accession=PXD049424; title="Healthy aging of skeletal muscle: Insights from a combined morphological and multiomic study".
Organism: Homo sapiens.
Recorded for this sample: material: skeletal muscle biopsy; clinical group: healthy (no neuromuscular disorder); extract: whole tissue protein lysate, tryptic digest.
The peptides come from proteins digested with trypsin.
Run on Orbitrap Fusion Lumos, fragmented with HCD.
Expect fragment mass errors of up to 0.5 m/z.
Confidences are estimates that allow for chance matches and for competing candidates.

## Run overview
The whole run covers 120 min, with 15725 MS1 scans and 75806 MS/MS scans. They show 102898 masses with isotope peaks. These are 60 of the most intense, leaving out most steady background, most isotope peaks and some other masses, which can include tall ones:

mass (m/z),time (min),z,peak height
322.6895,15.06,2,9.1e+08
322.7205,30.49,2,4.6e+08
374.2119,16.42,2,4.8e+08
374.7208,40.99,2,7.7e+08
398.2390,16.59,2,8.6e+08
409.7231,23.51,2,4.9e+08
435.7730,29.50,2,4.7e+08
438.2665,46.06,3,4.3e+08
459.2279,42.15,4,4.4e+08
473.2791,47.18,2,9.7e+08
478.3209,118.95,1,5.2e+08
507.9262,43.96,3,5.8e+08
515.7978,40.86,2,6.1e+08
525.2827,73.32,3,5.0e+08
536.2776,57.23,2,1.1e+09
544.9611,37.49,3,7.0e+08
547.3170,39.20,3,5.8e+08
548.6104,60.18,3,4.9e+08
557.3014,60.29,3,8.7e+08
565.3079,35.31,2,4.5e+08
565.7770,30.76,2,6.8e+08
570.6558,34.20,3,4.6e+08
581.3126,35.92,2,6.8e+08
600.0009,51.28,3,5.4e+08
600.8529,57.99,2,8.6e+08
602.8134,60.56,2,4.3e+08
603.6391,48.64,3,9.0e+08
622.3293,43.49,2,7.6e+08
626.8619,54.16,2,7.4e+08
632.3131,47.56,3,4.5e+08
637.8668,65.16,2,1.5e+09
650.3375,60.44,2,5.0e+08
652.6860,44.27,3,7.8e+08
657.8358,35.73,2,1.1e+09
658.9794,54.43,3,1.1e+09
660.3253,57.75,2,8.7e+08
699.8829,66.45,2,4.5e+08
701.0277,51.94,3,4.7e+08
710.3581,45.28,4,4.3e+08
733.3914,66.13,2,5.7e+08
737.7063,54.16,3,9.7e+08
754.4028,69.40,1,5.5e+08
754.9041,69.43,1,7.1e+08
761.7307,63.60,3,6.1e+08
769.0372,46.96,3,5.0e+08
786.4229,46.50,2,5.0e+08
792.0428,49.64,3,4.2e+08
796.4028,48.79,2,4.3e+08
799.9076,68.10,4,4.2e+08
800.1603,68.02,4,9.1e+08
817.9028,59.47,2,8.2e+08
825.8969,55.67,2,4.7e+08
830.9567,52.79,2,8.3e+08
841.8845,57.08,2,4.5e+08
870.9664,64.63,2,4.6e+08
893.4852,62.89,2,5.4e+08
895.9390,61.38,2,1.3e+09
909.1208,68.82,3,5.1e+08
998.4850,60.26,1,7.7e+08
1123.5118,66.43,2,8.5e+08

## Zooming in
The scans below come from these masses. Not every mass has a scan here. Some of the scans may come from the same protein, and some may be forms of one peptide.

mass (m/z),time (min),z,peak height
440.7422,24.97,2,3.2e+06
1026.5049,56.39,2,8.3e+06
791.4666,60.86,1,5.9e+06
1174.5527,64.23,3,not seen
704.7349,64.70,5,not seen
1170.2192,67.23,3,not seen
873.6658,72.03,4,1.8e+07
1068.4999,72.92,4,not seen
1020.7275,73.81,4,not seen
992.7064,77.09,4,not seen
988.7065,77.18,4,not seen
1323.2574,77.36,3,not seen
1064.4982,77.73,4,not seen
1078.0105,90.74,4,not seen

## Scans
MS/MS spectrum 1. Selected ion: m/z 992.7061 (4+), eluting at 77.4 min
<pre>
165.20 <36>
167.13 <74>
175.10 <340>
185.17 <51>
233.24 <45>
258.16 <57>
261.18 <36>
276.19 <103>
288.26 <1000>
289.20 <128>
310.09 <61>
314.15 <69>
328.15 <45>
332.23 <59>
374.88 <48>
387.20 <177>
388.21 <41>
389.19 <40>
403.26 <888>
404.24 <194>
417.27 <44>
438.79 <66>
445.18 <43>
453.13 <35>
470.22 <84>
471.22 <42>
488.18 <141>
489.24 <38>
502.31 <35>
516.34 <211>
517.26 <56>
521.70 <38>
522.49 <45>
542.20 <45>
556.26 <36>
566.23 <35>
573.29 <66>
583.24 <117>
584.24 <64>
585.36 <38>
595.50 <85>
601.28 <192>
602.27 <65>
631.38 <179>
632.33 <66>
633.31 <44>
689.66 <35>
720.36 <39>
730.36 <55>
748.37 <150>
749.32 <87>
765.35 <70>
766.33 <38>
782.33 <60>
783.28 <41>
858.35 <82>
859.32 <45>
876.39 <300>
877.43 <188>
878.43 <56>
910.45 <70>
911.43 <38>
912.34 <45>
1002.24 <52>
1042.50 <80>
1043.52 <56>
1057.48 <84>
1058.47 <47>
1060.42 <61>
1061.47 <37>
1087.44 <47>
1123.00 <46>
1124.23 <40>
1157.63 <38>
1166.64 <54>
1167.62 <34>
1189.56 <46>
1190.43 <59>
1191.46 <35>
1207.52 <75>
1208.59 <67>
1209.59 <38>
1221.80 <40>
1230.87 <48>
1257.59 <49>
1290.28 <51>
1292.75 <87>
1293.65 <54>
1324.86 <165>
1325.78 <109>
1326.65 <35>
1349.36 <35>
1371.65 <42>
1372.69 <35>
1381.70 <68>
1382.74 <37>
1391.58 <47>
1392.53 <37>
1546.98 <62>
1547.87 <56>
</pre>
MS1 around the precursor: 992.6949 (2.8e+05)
Assignment: C[+57.0215]PETLFQPSFIGMESAGIHETTYNSIM[+15.9949]KC[+47.9847]DIDIR [90%]
Protein: Actin, alpha skeletal muscle (ACTA1, P68133) (or a close relative)
Fragment assignments: 175.10 y_1, 288.26 y_2, 403.26 y_3, 516.34 y_4, 631.38 y_5, 782.33 y_6, 910.45 y_7, 1057.48 y_8, 1257.59 y_10, 1371.65 y_11, 1324.86 y_23++, 258.16 b_2, 387.20 b_3, 488.18 b_4, 601.28 b_5, 748.37 b_6, 876.39 b_7, 1060.42 b_9, 1207.52 b_10, 765.35 y_6-NH3, 470.22 b_4-H2O, 583.24 b_5-H2O, 730.36 b_6-H2O, 858.35 b_7-H2O, 1042.50 b_9-H2O, 1292.75 a_11, 388.21 b_3 M+1, 404.24 y_3 M+1, 489.24 b_4 M+1, 517.26 y_4 M+1, 602.27 b_5 M+1, 632.33 y_5 M+1, 749.32 b_6 M+1, 766.33 y_6-NH3 M+1, 859.32 b_7-H2O M+1, 877.43 b_7 M+1, 911.43 y_7 M+1, 1043.52 b_9-H2O M+1, 1061.47 b_9 M+1, 1372.69 y_11 M+1

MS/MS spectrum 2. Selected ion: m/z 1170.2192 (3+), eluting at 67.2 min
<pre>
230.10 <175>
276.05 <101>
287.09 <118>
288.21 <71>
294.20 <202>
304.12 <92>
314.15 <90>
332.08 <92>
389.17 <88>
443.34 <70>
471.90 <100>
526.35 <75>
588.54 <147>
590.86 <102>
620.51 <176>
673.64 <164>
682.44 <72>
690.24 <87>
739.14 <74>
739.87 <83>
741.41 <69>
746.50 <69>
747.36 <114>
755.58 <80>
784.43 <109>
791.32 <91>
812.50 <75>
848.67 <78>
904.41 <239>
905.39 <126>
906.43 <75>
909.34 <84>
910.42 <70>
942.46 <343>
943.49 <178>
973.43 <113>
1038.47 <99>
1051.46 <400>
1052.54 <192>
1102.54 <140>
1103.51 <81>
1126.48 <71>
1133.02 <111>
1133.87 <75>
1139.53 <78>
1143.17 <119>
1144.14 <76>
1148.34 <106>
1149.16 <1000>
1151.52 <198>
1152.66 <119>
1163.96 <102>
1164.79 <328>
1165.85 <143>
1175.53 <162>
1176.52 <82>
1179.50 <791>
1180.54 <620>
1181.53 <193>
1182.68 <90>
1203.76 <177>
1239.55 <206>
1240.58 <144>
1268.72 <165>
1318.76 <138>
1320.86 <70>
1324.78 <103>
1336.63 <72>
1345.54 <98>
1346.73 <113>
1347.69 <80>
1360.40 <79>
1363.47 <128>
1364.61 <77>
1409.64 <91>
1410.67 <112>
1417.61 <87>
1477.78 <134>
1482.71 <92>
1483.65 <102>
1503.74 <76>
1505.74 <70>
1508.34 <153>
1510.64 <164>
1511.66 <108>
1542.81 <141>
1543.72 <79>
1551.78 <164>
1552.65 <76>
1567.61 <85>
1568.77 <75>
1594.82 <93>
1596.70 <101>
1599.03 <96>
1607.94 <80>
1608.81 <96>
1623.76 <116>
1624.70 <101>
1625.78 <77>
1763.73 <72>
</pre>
Assignment: FRC[+57.0215]PETLFQPSFIGMESAGIHETTYNSIM[+15.9949]K picked at isotope +1 [85%]
Protein: Actin, alpha skeletal muscle (ACTA1, P68133) (or a close relative)
Fragment assignments: 294.20 y_2, 973.43 y_8, 1102.54 y_9, 1239.55 y_10, 1409.64 y_12, 1567.61 y_14, 784.43 y_14++, 942.46 y_17++, 1164.79 y_21++, 304.12 b_2, 690.24 b_5, 791.32 b_6, 904.41 b_7, 1051.46 b_8, 526.35 b_8++, 1179.50 b_9, 1363.47 b_11, 682.44 b_11++, 1510.64 b_12, 1623.76 b_13, 812.50 b_13++, 1203.76 b_21++, 1318.76 b_23++, 1607.94 b_28++, 389.17 y_3-H2O, 287.09 b_2-NH3, 1345.54 b_11-H2O, 1151.52 a_9, 1482.71 a_12, 1163.96 precursor-H2O+++, 905.39 b_7 M+1, 1052.54 b_8 M+1, 1103.51 y_9 M+1, 1180.54 b_9 M+1, 1240.58 y_10 M+1, 1364.61 b_11 M+1, 1511.66 b_12 M+1, 1568.77 y_14 M+1, 1624.70 b_13 M+1

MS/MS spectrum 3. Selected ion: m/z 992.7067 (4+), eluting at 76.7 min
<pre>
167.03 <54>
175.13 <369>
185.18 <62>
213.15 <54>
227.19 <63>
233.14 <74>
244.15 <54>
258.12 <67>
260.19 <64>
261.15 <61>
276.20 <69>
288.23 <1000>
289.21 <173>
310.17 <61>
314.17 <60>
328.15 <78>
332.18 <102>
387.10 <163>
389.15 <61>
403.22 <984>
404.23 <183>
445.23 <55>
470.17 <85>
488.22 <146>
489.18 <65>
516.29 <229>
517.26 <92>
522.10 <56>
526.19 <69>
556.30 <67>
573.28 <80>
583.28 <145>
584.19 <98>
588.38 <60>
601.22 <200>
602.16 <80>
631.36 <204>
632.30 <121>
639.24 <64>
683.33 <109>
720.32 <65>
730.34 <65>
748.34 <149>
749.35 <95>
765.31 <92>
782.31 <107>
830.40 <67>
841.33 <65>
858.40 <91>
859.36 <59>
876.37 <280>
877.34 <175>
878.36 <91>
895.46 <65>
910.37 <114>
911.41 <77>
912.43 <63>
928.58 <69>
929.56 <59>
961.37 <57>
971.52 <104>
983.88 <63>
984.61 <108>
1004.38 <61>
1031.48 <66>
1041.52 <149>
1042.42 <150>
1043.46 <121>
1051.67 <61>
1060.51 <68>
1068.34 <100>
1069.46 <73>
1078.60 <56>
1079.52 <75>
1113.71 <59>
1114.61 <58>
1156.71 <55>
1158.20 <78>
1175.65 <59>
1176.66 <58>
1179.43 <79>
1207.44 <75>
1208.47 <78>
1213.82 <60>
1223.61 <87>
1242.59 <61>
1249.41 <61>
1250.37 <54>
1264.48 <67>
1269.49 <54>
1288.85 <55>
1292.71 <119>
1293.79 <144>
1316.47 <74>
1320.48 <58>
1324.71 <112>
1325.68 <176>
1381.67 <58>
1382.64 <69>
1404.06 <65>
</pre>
Same precursor as scan 1. A modification may sit on another residue here, which would move the fragments between the two sites. The peaks in common include scan 1's y_1, y_2, y_3, y_4, y_5, y_6, y_7 and y_23++.
Assignment: C[+57.0215]PETLFQPSFIGM[+15.9949]ESAGIHETTYNSIMKC[+47.9847]DIDIR [85%]
Protein: Actin, alpha skeletal muscle (ACTA1, P68133) (or a close relative)
Fragment assignments: 175.13 y_1, 288.23 y_2, 403.22 y_3, 516.29 y_4, 631.36 y_5, 782.31 y_6, 910.37 y_7, 1041.52 y_8, 1158.20 y_20++, 1324.71 y_23++, 258.12 b_2, 387.10 b_3, 488.22 b_4, 601.22 b_5, 748.34 b_6, 876.37 b_7, 1060.51 b_9, 765.31 y_6-NH3, 1223.61 y_10-H2O, 470.17 b_4-H2O, 583.28 b_5-H2O, 730.34 b_6-H2O, 858.40 b_7-H2O, 1042.42 b_9-H2O, 573.28 a_5, 404.23 y_3 M+1, 489.18 b_4 M+1, 517.26 y_4 M+1, 602.16 b_5 M+1, 877.34 b_7 M+1, 911.41 y_7 M+1

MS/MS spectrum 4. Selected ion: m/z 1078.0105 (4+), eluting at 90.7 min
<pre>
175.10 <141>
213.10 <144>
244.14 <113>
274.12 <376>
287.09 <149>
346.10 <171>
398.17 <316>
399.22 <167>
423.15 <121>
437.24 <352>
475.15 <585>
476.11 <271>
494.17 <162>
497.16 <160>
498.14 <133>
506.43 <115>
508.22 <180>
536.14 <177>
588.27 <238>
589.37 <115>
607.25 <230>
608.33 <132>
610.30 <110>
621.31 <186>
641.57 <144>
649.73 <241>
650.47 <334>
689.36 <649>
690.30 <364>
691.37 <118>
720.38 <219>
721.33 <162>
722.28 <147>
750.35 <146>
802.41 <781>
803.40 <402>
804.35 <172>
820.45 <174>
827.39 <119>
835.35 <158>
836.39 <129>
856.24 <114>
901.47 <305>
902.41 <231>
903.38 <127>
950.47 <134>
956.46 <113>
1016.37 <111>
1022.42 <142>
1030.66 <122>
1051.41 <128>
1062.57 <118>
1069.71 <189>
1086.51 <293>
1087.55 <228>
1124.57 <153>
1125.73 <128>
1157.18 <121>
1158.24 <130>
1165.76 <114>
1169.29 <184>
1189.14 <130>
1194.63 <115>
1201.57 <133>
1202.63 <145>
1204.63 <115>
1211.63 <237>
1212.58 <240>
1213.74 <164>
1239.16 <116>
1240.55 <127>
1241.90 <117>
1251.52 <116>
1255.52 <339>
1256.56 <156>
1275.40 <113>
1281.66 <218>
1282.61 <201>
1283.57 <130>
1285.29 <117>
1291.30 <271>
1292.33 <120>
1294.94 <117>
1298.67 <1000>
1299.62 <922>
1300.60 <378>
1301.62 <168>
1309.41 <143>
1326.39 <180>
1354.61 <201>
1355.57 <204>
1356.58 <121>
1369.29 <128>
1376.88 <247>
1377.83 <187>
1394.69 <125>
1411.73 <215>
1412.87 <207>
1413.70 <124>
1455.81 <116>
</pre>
Assignment: LC[+57.0215]YVALDFENEMATAASSSSLEKSYELPDGQ[+0.9840]VITIGNER [30%] / LC[+57.0215]YVALDFENEMATAASSSSLEKSYELPDGQVITIGNER picked at isotope +1 [30%] / LC[+57.0215]YVALDFEN[+0.9840]EMATAASSSSLEKSYELPDGQVITIGNER [25%]
Protein: Actin, alpha skeletal muscle (ACTA1, P68133) (or a close relative)
Fragment assignments, taking the likeliest candidate: 175.10 y_1, 475.15 y_4, 588.27 y_5, 689.36 y_6, 802.41 y_7, 901.47 y_8, 1087.55 y_10, 1202.63 y_11, 1299.62 y_12, 650.47 y_12++, 1212.58 y_22++, 1255.52 y_23++, 1291.30 y_24++, 274.12 b_2, 437.24 b_3, 536.14 b_4, 607.25 b_5, 720.38 b_6, 835.35 b_7, 1354.61 b_11, 287.09 y_2-NH3, 1281.66 y_12-H2O, 1394.69 y_13-H2O, 508.22 a_4, 589.37 y_5 M+1, 690.30 y_6 M+1, 803.40 y_7 M+1, 1300.60 y_12 M+1, 1355.57 b_11 M+1

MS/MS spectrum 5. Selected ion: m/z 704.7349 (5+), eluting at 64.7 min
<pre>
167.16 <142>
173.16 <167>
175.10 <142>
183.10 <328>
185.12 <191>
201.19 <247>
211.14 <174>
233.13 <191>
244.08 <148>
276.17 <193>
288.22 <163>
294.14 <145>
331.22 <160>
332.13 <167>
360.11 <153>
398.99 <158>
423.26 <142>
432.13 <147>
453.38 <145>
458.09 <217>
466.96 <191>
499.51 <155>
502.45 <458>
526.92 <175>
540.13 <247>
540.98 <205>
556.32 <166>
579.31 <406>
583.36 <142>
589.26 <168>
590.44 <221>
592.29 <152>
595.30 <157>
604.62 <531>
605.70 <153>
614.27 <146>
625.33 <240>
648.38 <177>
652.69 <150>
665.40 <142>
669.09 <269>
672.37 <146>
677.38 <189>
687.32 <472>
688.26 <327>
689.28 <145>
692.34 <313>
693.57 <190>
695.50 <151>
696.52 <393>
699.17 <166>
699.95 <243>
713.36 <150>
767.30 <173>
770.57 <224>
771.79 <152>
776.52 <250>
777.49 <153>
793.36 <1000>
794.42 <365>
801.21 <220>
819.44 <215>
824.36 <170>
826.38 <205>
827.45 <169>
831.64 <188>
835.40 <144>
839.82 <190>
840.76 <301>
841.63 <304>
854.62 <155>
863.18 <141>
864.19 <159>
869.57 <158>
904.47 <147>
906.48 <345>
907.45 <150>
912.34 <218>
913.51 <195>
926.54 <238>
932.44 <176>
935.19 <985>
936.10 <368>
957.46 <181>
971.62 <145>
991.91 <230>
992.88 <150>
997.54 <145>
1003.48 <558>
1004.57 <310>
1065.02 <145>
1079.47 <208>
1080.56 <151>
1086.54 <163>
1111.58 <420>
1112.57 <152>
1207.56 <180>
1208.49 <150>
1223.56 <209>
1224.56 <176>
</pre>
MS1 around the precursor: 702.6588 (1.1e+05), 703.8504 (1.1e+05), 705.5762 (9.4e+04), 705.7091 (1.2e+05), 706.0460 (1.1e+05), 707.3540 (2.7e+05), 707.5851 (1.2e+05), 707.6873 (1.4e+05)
Assignment: [+27.9949]-FRC[+57.0215]PETLFQPSFIGMESAGIHETTYNSIMK [75%]
Protein: Actin, alpha skeletal muscle (ACTA1, P68133) (or a close relative), if the peptide is right
Fragment assignments: 592.29 y_5, 957.46 y_8, 1086.54 y_9, 1223.56 y_10, 840.76 y_15++, 906.48 y_16++, 935.19 y_17++, 1065.02 y_19++, 332.13 b_2, 589.26 b_4, 819.44 b_6, 932.44 b_7, 466.96 b_7++, 1079.47 b_8, 1207.56 b_9, 696.52 b_11++, 826.38 b_13++, 604.62 b_9++ or y_16+++, 1080.56 b_8 M+1, 1208.49 b_9 M+1, 1224.56 y_10 M+1

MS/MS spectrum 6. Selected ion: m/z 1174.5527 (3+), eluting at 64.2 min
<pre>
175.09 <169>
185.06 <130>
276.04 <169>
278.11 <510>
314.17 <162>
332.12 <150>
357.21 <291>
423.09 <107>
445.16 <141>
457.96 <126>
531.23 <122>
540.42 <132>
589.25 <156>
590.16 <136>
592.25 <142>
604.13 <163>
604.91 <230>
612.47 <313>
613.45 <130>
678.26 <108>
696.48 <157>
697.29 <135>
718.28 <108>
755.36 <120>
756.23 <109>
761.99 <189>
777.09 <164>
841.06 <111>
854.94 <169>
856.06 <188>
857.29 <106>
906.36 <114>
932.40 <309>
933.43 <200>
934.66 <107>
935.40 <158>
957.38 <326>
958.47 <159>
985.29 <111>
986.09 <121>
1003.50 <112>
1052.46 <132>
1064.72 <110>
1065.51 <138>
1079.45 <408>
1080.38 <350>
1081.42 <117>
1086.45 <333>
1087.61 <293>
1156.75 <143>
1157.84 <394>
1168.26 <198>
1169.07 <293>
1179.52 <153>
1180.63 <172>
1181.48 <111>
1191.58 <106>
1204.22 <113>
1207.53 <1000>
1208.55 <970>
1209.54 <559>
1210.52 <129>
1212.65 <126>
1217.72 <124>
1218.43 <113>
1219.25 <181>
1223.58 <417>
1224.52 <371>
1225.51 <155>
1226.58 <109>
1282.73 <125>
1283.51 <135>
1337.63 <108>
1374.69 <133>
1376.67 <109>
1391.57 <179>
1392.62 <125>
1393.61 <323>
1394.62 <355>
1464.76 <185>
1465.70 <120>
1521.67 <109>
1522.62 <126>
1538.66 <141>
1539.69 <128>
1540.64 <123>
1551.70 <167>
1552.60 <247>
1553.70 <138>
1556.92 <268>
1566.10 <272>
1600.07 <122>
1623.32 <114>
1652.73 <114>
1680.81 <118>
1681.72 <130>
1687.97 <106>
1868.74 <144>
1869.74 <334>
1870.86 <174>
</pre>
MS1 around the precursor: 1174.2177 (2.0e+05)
Assignment: FRC[+57.0215]PETLFQPSFIGM[+15.9949]E[+14.0157]SAGIHETTYNSIMK [75%] / FR[+14.0157]C[+57.0215]PETLFQPSFIGM[+15.9949]ESAGIHETTYNSIMK [5%]
Protein: Actin, alpha skeletal muscle (ACTA1, P68133) (or a close relative), if the peptide is right
Fragment assignments, taking the likeliest candidate: 278.11 y_2, 592.25 y_5, 755.36 y_6, 957.38 y_8, 1086.45 y_9, 1223.58 y_10, 612.47 y_10++, 1393.61 y_12, 1464.76 y_13, 1551.70 y_14, 1687.97 y_29++, 1179.52 b_9, 1680.81 b_14, 841.06 b_14++, 986.09 b_16++, 1218.43 b_21++, 1283.51 b_22++, 1522.62 b_26++, 1566.10 b_27++, 276.04 a_2, 1652.73 a_14, 958.47 y_8 M+1, 1224.52 y_10 M+1, 1681.72 b_14 M+1

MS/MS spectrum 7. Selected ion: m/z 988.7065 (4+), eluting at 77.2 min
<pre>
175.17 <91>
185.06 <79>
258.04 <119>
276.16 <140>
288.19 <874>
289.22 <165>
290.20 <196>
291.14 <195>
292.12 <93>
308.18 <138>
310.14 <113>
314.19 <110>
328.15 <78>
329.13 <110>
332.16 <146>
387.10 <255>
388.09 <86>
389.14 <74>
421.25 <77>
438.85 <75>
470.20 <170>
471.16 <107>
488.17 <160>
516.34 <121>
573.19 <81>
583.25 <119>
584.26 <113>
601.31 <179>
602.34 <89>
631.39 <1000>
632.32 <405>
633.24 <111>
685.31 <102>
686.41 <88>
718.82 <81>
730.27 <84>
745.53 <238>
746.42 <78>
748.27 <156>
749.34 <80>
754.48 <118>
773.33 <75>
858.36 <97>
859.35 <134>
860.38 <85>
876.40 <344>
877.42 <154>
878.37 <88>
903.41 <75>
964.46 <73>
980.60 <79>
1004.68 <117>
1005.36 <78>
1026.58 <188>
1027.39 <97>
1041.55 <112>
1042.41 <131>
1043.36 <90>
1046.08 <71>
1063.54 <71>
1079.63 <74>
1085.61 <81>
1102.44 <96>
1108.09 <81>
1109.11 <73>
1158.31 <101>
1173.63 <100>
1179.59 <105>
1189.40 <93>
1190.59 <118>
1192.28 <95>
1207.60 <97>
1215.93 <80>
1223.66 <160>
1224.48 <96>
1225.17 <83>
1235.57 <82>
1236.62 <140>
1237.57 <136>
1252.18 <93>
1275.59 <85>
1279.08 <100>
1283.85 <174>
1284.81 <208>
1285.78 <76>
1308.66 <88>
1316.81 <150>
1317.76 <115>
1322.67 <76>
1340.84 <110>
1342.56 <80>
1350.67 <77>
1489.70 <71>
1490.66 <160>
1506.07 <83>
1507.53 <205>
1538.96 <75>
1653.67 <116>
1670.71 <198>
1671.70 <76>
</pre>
Assignment: unassigned

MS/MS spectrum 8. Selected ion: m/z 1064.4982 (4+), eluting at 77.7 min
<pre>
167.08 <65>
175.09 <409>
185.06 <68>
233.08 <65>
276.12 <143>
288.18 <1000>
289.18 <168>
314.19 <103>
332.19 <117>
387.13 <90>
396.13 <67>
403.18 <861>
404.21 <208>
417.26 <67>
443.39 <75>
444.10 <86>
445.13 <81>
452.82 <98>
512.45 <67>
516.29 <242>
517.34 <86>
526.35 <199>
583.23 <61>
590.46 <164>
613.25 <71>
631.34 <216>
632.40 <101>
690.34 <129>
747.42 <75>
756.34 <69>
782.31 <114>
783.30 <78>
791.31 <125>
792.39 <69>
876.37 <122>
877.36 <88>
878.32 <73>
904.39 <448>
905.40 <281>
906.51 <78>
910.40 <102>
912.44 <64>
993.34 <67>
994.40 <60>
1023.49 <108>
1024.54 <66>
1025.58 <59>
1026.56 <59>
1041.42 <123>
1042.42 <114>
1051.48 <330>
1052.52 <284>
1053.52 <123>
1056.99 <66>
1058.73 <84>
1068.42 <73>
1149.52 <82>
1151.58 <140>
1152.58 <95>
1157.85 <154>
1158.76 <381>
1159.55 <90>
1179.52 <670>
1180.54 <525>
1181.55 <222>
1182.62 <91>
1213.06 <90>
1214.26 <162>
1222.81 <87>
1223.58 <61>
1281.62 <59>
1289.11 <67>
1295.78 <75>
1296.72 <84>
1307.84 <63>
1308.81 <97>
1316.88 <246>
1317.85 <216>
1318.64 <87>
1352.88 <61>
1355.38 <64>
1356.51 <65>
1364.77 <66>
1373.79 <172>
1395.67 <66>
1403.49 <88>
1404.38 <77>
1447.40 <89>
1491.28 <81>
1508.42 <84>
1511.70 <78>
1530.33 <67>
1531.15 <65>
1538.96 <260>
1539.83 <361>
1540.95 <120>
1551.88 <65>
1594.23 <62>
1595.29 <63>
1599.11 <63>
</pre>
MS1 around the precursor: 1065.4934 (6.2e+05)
Against scan 3, this peptide measures about 287.17 Da heavier. The peaks in common include that scan's y_1, y_2, y_3, y_4, y_5, y_6, y_7 and y_8.
Assignment: FRC[+57.0215]PETLFQPSFIGMESAGIHETTYNSIMKC[+47.9847]DIDIR [90%]
Protein: Actin, alpha skeletal muscle (ACTA1, P68133) (or a close relative)
Fragment assignments: 175.09 y_1, 288.18 y_2, 403.18 y_3, 516.29 y_4, 631.34 y_5, 782.31 y_6, 910.40 y_7, 1041.42 y_8, 1222.81 y_21++, 1316.88 y_23++, 1538.96 y_27++, 690.34 b_5, 791.31 b_6, 396.13 b_6++, 904.39 b_7, 452.82 b_7++, 1051.48 b_8, 526.35 b_8++, 1179.52 b_9, 590.46 b_9++, 1158.76 b_30+++, 613.25 y_5-H2O, 276.12 a_2, 876.37 a_7, 1151.58 a_9, 1023.49 a_8 or y_8-H2O, 404.21 y_3 M+1, 517.34 y_4 M+1, 632.40 y_5 M+1, 792.39 b_6 M+1, 905.40 b_7 M+1, 1180.54 b_9 M+1

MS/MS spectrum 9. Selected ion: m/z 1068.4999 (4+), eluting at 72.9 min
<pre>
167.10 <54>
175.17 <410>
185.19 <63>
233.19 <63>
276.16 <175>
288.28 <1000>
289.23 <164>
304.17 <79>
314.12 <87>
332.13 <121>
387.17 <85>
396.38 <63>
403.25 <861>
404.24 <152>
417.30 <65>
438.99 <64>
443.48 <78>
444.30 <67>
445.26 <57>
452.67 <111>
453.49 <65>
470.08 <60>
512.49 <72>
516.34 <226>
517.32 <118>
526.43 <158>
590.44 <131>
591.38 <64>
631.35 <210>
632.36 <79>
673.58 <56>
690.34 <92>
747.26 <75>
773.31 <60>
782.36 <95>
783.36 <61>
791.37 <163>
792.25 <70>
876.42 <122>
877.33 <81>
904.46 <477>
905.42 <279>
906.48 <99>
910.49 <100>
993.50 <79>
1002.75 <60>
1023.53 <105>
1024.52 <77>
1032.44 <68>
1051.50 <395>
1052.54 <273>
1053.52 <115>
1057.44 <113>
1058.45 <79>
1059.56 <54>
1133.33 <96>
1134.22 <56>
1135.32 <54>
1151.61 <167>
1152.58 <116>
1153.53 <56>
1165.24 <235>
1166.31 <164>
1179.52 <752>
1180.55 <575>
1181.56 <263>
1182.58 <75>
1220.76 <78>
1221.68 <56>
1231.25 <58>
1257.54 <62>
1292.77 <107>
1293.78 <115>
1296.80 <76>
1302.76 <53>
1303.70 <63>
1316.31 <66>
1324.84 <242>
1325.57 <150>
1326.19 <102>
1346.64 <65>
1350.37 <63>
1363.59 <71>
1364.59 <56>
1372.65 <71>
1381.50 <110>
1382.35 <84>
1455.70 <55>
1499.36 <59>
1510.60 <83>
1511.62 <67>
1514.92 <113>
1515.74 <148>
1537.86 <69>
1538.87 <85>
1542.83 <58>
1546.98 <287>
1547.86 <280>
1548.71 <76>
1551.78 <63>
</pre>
Against scan 8, this peptide measures about 16.01 Da heavier. Shared peaks include scan 8's b_9++, y_1, y_2, y_3, y_4, y_5, y_6 and y_7. Moved by the same mass, divided by the ion's charge: scan 8's y_8 to 1057.44, y_23++ to 1324.84, y_27++ to 1546.98.
Assignment: FRC[+57.0215]PETLFQPSFIGMESAGIHETTYNSIM[+15.9949]KC[+47.9847]DIDIR [85%]
Protein: Actin, alpha skeletal muscle (ACTA1, P68133) (or a close relative)
Fragment assignments: 175.17 y_1, 288.28 y_2, 403.25 y_3, 516.34 y_4, 631.35 y_5, 782.36 y_6, 910.49 y_7, 1057.44 y_8, 1257.54 y_10, 1324.84 y_23++, 1381.50 y_24++, 1546.98 y_27++, 304.17 b_2, 690.34 b_5, 791.37 b_6, 396.38 b_6++, 904.46 b_7, 452.67 b_7++, 1051.50 b_8, 526.43 b_8++, 1179.52 b_9, 590.44 b_9++, 1363.59 b_11, 1510.60 b_12, 773.31 b_6-H2O, 1346.64 b_11-NH3, 276.16 a_2, 876.42 a_7, 1023.53 a_8, 1151.61 a_9, 404.24 y_3 M+1, 632.36 y_5 M+1, 783.36 y_6 M+1, 792.25 b_6 M+1, 905.42 b_7 M+1, 1052.54 b_8 M+1, 1058.45 y_8 M+1, 1180.55 b_9 M+1, 1364.59 b_11 M+1, 1511.62 b_12 M+1

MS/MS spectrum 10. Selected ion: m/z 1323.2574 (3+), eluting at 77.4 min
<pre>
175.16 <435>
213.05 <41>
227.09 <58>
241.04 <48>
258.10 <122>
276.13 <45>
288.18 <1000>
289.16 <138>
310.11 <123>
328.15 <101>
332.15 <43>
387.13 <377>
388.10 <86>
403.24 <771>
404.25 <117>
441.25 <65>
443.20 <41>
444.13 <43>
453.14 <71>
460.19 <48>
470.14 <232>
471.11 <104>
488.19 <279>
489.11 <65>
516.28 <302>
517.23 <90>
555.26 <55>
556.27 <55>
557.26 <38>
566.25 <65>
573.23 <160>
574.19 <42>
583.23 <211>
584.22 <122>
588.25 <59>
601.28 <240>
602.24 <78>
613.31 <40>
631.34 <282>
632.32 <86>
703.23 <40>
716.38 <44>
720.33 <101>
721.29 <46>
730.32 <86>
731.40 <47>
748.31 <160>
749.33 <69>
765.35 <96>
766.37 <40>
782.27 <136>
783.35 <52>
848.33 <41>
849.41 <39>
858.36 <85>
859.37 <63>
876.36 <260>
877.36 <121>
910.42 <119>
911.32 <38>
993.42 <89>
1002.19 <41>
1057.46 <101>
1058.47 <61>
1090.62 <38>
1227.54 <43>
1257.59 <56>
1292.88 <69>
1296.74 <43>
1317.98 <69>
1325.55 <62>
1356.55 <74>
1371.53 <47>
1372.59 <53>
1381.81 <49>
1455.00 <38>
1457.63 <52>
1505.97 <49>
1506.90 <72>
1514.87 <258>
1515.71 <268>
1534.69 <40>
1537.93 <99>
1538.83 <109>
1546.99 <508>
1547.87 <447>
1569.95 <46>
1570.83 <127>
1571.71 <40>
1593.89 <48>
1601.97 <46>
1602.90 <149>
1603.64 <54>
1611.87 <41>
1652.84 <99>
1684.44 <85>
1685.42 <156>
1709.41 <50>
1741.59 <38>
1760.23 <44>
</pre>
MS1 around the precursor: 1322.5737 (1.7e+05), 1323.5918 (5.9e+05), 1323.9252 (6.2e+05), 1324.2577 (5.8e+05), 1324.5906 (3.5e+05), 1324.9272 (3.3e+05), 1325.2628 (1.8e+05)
The same neutral mass as scan 1, at another charge and at about the same time. The peaks in common include that scan's y_3, y_4, y_5, y_6, y_7, y_8, y_10 and y_11.
Assignment: C[+57.0215]PETLFQPSFIGMESAGIHETTYNSIM[+15.9949]KC[+47.9847]DIDIR [90%]
Protein: Actin, alpha skeletal muscle (ACTA1, P68133) (or a close relative)
Fragment assignments: 175.16 y_1, 288.18 y_2, 403.24 y_3, 516.28 y_4, 631.34 y_5, 782.27 y_6, 910.42 y_7, 1057.46 y_8, 1257.59 y_10, 1371.53 y_11, 1534.69 y_12, 1546.99 y_27++, 1684.44 y_29++, 258.10 b_2, 387.13 b_3, 488.19 b_4, 601.28 b_5, 748.31 b_6, 876.36 b_7, 1593.89 b_28++, 613.31 y_5-H2O, 765.35 y_6-NH3, 1537.93 y_27-H2O++, 470.14 b_4-H2O, 583.23 b_5-H2O, 730.32 b_6-H2O, 858.36 b_7-H2O, 460.19 a_4, 573.23 a_5, 720.33 a_6, 388.10 b_3 M+1, 404.25 y_3 M+1, 489.11 b_4 M+1, 517.23 y_4 M+1, 602.24 b_5 M+1, 632.32 y_5 M+1, 731.40 b_6-H2O M+1, 749.33 b_6 M+1, 766.37 y_6-NH3 M+1, 783.35 y_6 M+1, 877.36 b_7 M+1, 911.32 y_7 M+1

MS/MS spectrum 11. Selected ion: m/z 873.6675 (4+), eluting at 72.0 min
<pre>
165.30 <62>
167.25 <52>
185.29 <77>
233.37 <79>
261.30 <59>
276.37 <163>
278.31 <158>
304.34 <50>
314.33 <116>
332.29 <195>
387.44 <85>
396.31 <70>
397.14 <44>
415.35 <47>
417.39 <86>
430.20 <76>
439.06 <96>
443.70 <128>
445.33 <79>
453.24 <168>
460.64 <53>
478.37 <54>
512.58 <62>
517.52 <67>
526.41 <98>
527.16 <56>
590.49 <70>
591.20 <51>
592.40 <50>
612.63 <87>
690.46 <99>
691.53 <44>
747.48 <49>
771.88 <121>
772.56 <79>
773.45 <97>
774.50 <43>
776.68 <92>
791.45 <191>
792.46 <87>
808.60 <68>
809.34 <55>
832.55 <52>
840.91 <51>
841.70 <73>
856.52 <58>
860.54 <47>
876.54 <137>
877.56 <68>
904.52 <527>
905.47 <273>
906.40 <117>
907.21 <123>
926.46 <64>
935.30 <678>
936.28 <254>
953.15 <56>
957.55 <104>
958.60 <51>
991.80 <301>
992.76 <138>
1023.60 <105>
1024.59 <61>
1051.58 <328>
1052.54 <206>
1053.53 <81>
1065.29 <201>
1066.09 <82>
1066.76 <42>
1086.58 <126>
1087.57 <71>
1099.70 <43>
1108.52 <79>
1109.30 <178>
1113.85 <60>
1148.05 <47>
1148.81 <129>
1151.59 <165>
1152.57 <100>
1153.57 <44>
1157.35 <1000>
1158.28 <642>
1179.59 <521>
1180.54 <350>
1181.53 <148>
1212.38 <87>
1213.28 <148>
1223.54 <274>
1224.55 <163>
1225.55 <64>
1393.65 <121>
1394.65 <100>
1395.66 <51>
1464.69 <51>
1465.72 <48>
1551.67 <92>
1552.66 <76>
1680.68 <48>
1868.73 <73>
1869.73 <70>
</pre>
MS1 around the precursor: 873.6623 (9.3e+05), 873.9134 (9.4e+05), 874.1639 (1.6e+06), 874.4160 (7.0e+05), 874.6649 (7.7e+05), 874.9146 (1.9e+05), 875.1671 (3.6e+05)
Against scan 8, this peptide measures about 763.32 Da lighter. Recurring here: scan 8's b_5, b_6, b_6++, b_7, b_8, b_8++, b_9 and b_9++. Moved by the same mass, divided by the ion's charge: scan 8's y_8 to 278.31 (y_2 here), y_23++ to 935.30 (y_17++ here), y_27++ to 1157.35 (y_21++ here).
Assignment: FRC[+57.0215]PETLFQPSFIGMESAGIHETTYNSIMK [99%]
Protein: Actin, alpha skeletal muscle (ACTA1, P68133) (or a close relative)
Fragment assignments: 278.31 y_2, 478.37 y_4, 856.52 y_7, 957.55 y_8, 1086.58 y_9, 1223.54 y_10, 612.63 y_10++, 1393.65 y_12, 1464.69 y_13, 776.68 y_14++, 935.30 y_17++, 991.80 y_18++, 1065.29 y_19++, 1108.52 y_20++, 1157.35 y_21++, 771.88 y_21+++, 304.34 b_2, 690.46 b_5, 791.45 b_6, 396.31 b_6++, 904.52 b_7, 1051.58 b_8, 526.41 b_8++, 1179.59 b_9, 590.49 b_9++, 261.30 y_2-NH3, 1099.70 y_20-H2O++, 1212.38 y_22-H2O++, 773.45 b_6-H2O, 876.54 a_7, 1023.60 a_8, 1151.59 a_9, 1551.67 y_14 or b_27++, 691.53 b_5 M+1, 774.50 b_6-H2O M+1, 792.46 b_6 M+1, 905.47 b_7 M+1, 958.60 y_8 M+1, 1052.54 b_8 M+1, 1087.57 y_9 M+1, 1180.54 b_9 M+1, 1224.55 y_10 M+1, 1394.65 y_12 M+1, 1465.72 y_13 M+1

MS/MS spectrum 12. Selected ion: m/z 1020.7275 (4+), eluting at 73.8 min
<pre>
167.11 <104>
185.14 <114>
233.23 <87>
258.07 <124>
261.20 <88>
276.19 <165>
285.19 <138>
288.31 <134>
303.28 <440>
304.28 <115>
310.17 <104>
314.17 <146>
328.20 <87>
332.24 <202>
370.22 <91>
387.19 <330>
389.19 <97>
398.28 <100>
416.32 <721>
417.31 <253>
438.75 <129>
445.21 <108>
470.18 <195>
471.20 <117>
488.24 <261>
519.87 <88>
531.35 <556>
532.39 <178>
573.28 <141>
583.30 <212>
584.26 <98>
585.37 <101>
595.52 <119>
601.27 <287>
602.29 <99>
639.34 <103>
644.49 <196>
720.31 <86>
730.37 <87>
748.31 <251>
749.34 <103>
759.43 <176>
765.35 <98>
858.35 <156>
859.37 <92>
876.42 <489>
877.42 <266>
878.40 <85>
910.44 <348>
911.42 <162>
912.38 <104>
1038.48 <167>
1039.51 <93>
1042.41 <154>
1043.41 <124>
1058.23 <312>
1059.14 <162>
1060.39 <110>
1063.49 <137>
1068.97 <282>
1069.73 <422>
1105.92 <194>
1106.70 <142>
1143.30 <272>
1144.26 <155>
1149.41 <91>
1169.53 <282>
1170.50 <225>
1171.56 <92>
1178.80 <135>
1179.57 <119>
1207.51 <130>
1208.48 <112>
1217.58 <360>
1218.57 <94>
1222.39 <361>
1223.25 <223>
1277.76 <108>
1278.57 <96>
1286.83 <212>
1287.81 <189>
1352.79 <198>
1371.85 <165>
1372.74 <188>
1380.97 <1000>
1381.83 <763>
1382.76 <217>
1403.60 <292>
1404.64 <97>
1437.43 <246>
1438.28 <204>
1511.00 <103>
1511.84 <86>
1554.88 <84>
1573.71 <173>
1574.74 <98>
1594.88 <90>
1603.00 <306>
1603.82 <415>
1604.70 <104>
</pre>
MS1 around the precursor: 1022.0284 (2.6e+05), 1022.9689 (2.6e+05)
Against scan 3, this peptide measures about 112.08 Da heavier. Recurring here: that scan's b_2, b_3, b_4, b_5, b_6 and b_7. Moved by the same mass, divided by the ion's charge: scan 3's y_23++ to 1380.97 (y_24++ here).
Assignment: C[+57.0215]PETLFQPSFIGMESAGIHETTYNSIMKC[+47.9847]DIDIRK [90%]
Protein: Actin, alpha skeletal muscle (ACTA1, P68133) (or a close relative)
Fragment assignments: 303.28 y_2, 416.32 y_3, 531.35 y_4, 644.49 y_5, 759.43 y_6, 910.44 y_7, 1038.48 y_8, 519.87 y_8++, 1169.53 y_9, 585.37 y_9++, 1058.23 y_17++, 1143.30 y_19++, 1178.80 y_20++, 1286.83 y_22++, 1380.97 y_24++, 1437.43 y_25++, 1511.00 y_26++, 1603.00 y_28++, 258.07 b_2, 387.19 b_3, 488.24 b_4, 601.27 b_5, 748.31 b_6, 876.42 b_7, 1207.51 b_10, 1217.58 b_22++, 285.19 y_2-H2O, 398.28 y_3-H2O, 470.18 b_4-H2O, 583.30 b_5-H2O, 730.37 b_6-H2O, 573.28 a_5, 720.31 a_6, 858.35 b_7-H2O or y_22+++, 1222.39 y_21++ or b_32+++, 417.31 y_3 M+1, 532.39 y_4 M+1, 584.26 b_5-H2O M+1, 602.29 b_5 M+1, 749.34 b_6 M+1, 877.42 b_7 M+1, 911.42 y_7 M+1, 1039.51 y_8 M+1, 1170.50 y_9 M+1, 1208.48 b_10 M+1

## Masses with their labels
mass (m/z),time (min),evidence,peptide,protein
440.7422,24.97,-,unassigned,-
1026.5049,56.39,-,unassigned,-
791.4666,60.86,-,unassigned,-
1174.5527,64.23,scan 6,FRC[+57.0215]PETLFQPSFIGM[+15.9949]E[+14.0157]SAGIHETTYNSIMK (uncertain),"ACTA1 (or a close relative), if the peptide is right"
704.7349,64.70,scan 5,[+27.9949]-FRC[+57.0215]PETLFQPSFIGMESAGIHETTYNSIMK (uncertain),"ACTA1 (or a close relative), if the peptide is right"
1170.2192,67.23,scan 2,FRC[+57.0215]PETLFQPSFIGMESAGIHETTYNSIM[+15.9949]K picked at isotope +1,ACTA1 (or a close relative)
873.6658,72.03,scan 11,FRC[+57.0215]PETLFQPSFIGMESAGIHETTYNSIMK,ACTA1 (or a close relative)
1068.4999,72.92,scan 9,FRC[+57.0215]PETLFQPSFIGMESAGIHETTYNSIM[+15.9949]KC[+47.9847]DIDIR,ACTA1 (or a close relative)
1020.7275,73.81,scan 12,C[+57.0215]PETLFQPSFIGMESAGIHETTYNSIMKC[+47.9847]DIDIRK,ACTA1 (or a close relative)
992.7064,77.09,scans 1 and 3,C[+57.0215]PETLFQPSFIGMESAGIHETTYNSIM[+15.9949]KC[+47.9847]DIDIR,ACTA1 (or a close relative)
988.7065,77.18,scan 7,unassigned,-
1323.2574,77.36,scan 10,C[+57.0215]PETLFQPSFIGMESAGIHETTYNSIM[+15.9949]KC[+47.9847]DIDIR,ACTA1 (or a close relative)
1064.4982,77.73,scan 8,FRC[+57.0215]PETLFQPSFIGMESAGIHETTYNSIMKC[+47.9847]DIDIR,ACTA1 (or a close relative)
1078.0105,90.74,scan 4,LC[+57.0215]YVALDFENEMATAASSSSLEKSYELPDGQ[+0.9840]VITIGNER (modification uncertain),ACTA1 (or a close relative)

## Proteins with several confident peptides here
- Scans 1, 2, 3, 4, 8, 9, 10, 11 and 12: 5 peptides of Actin, alpha skeletal muscle (ACTA1, P68133). These scans cover residues 218-293 of its 377 residues. Each could also come from a close relative. Scans 5 and 6 may belong here too.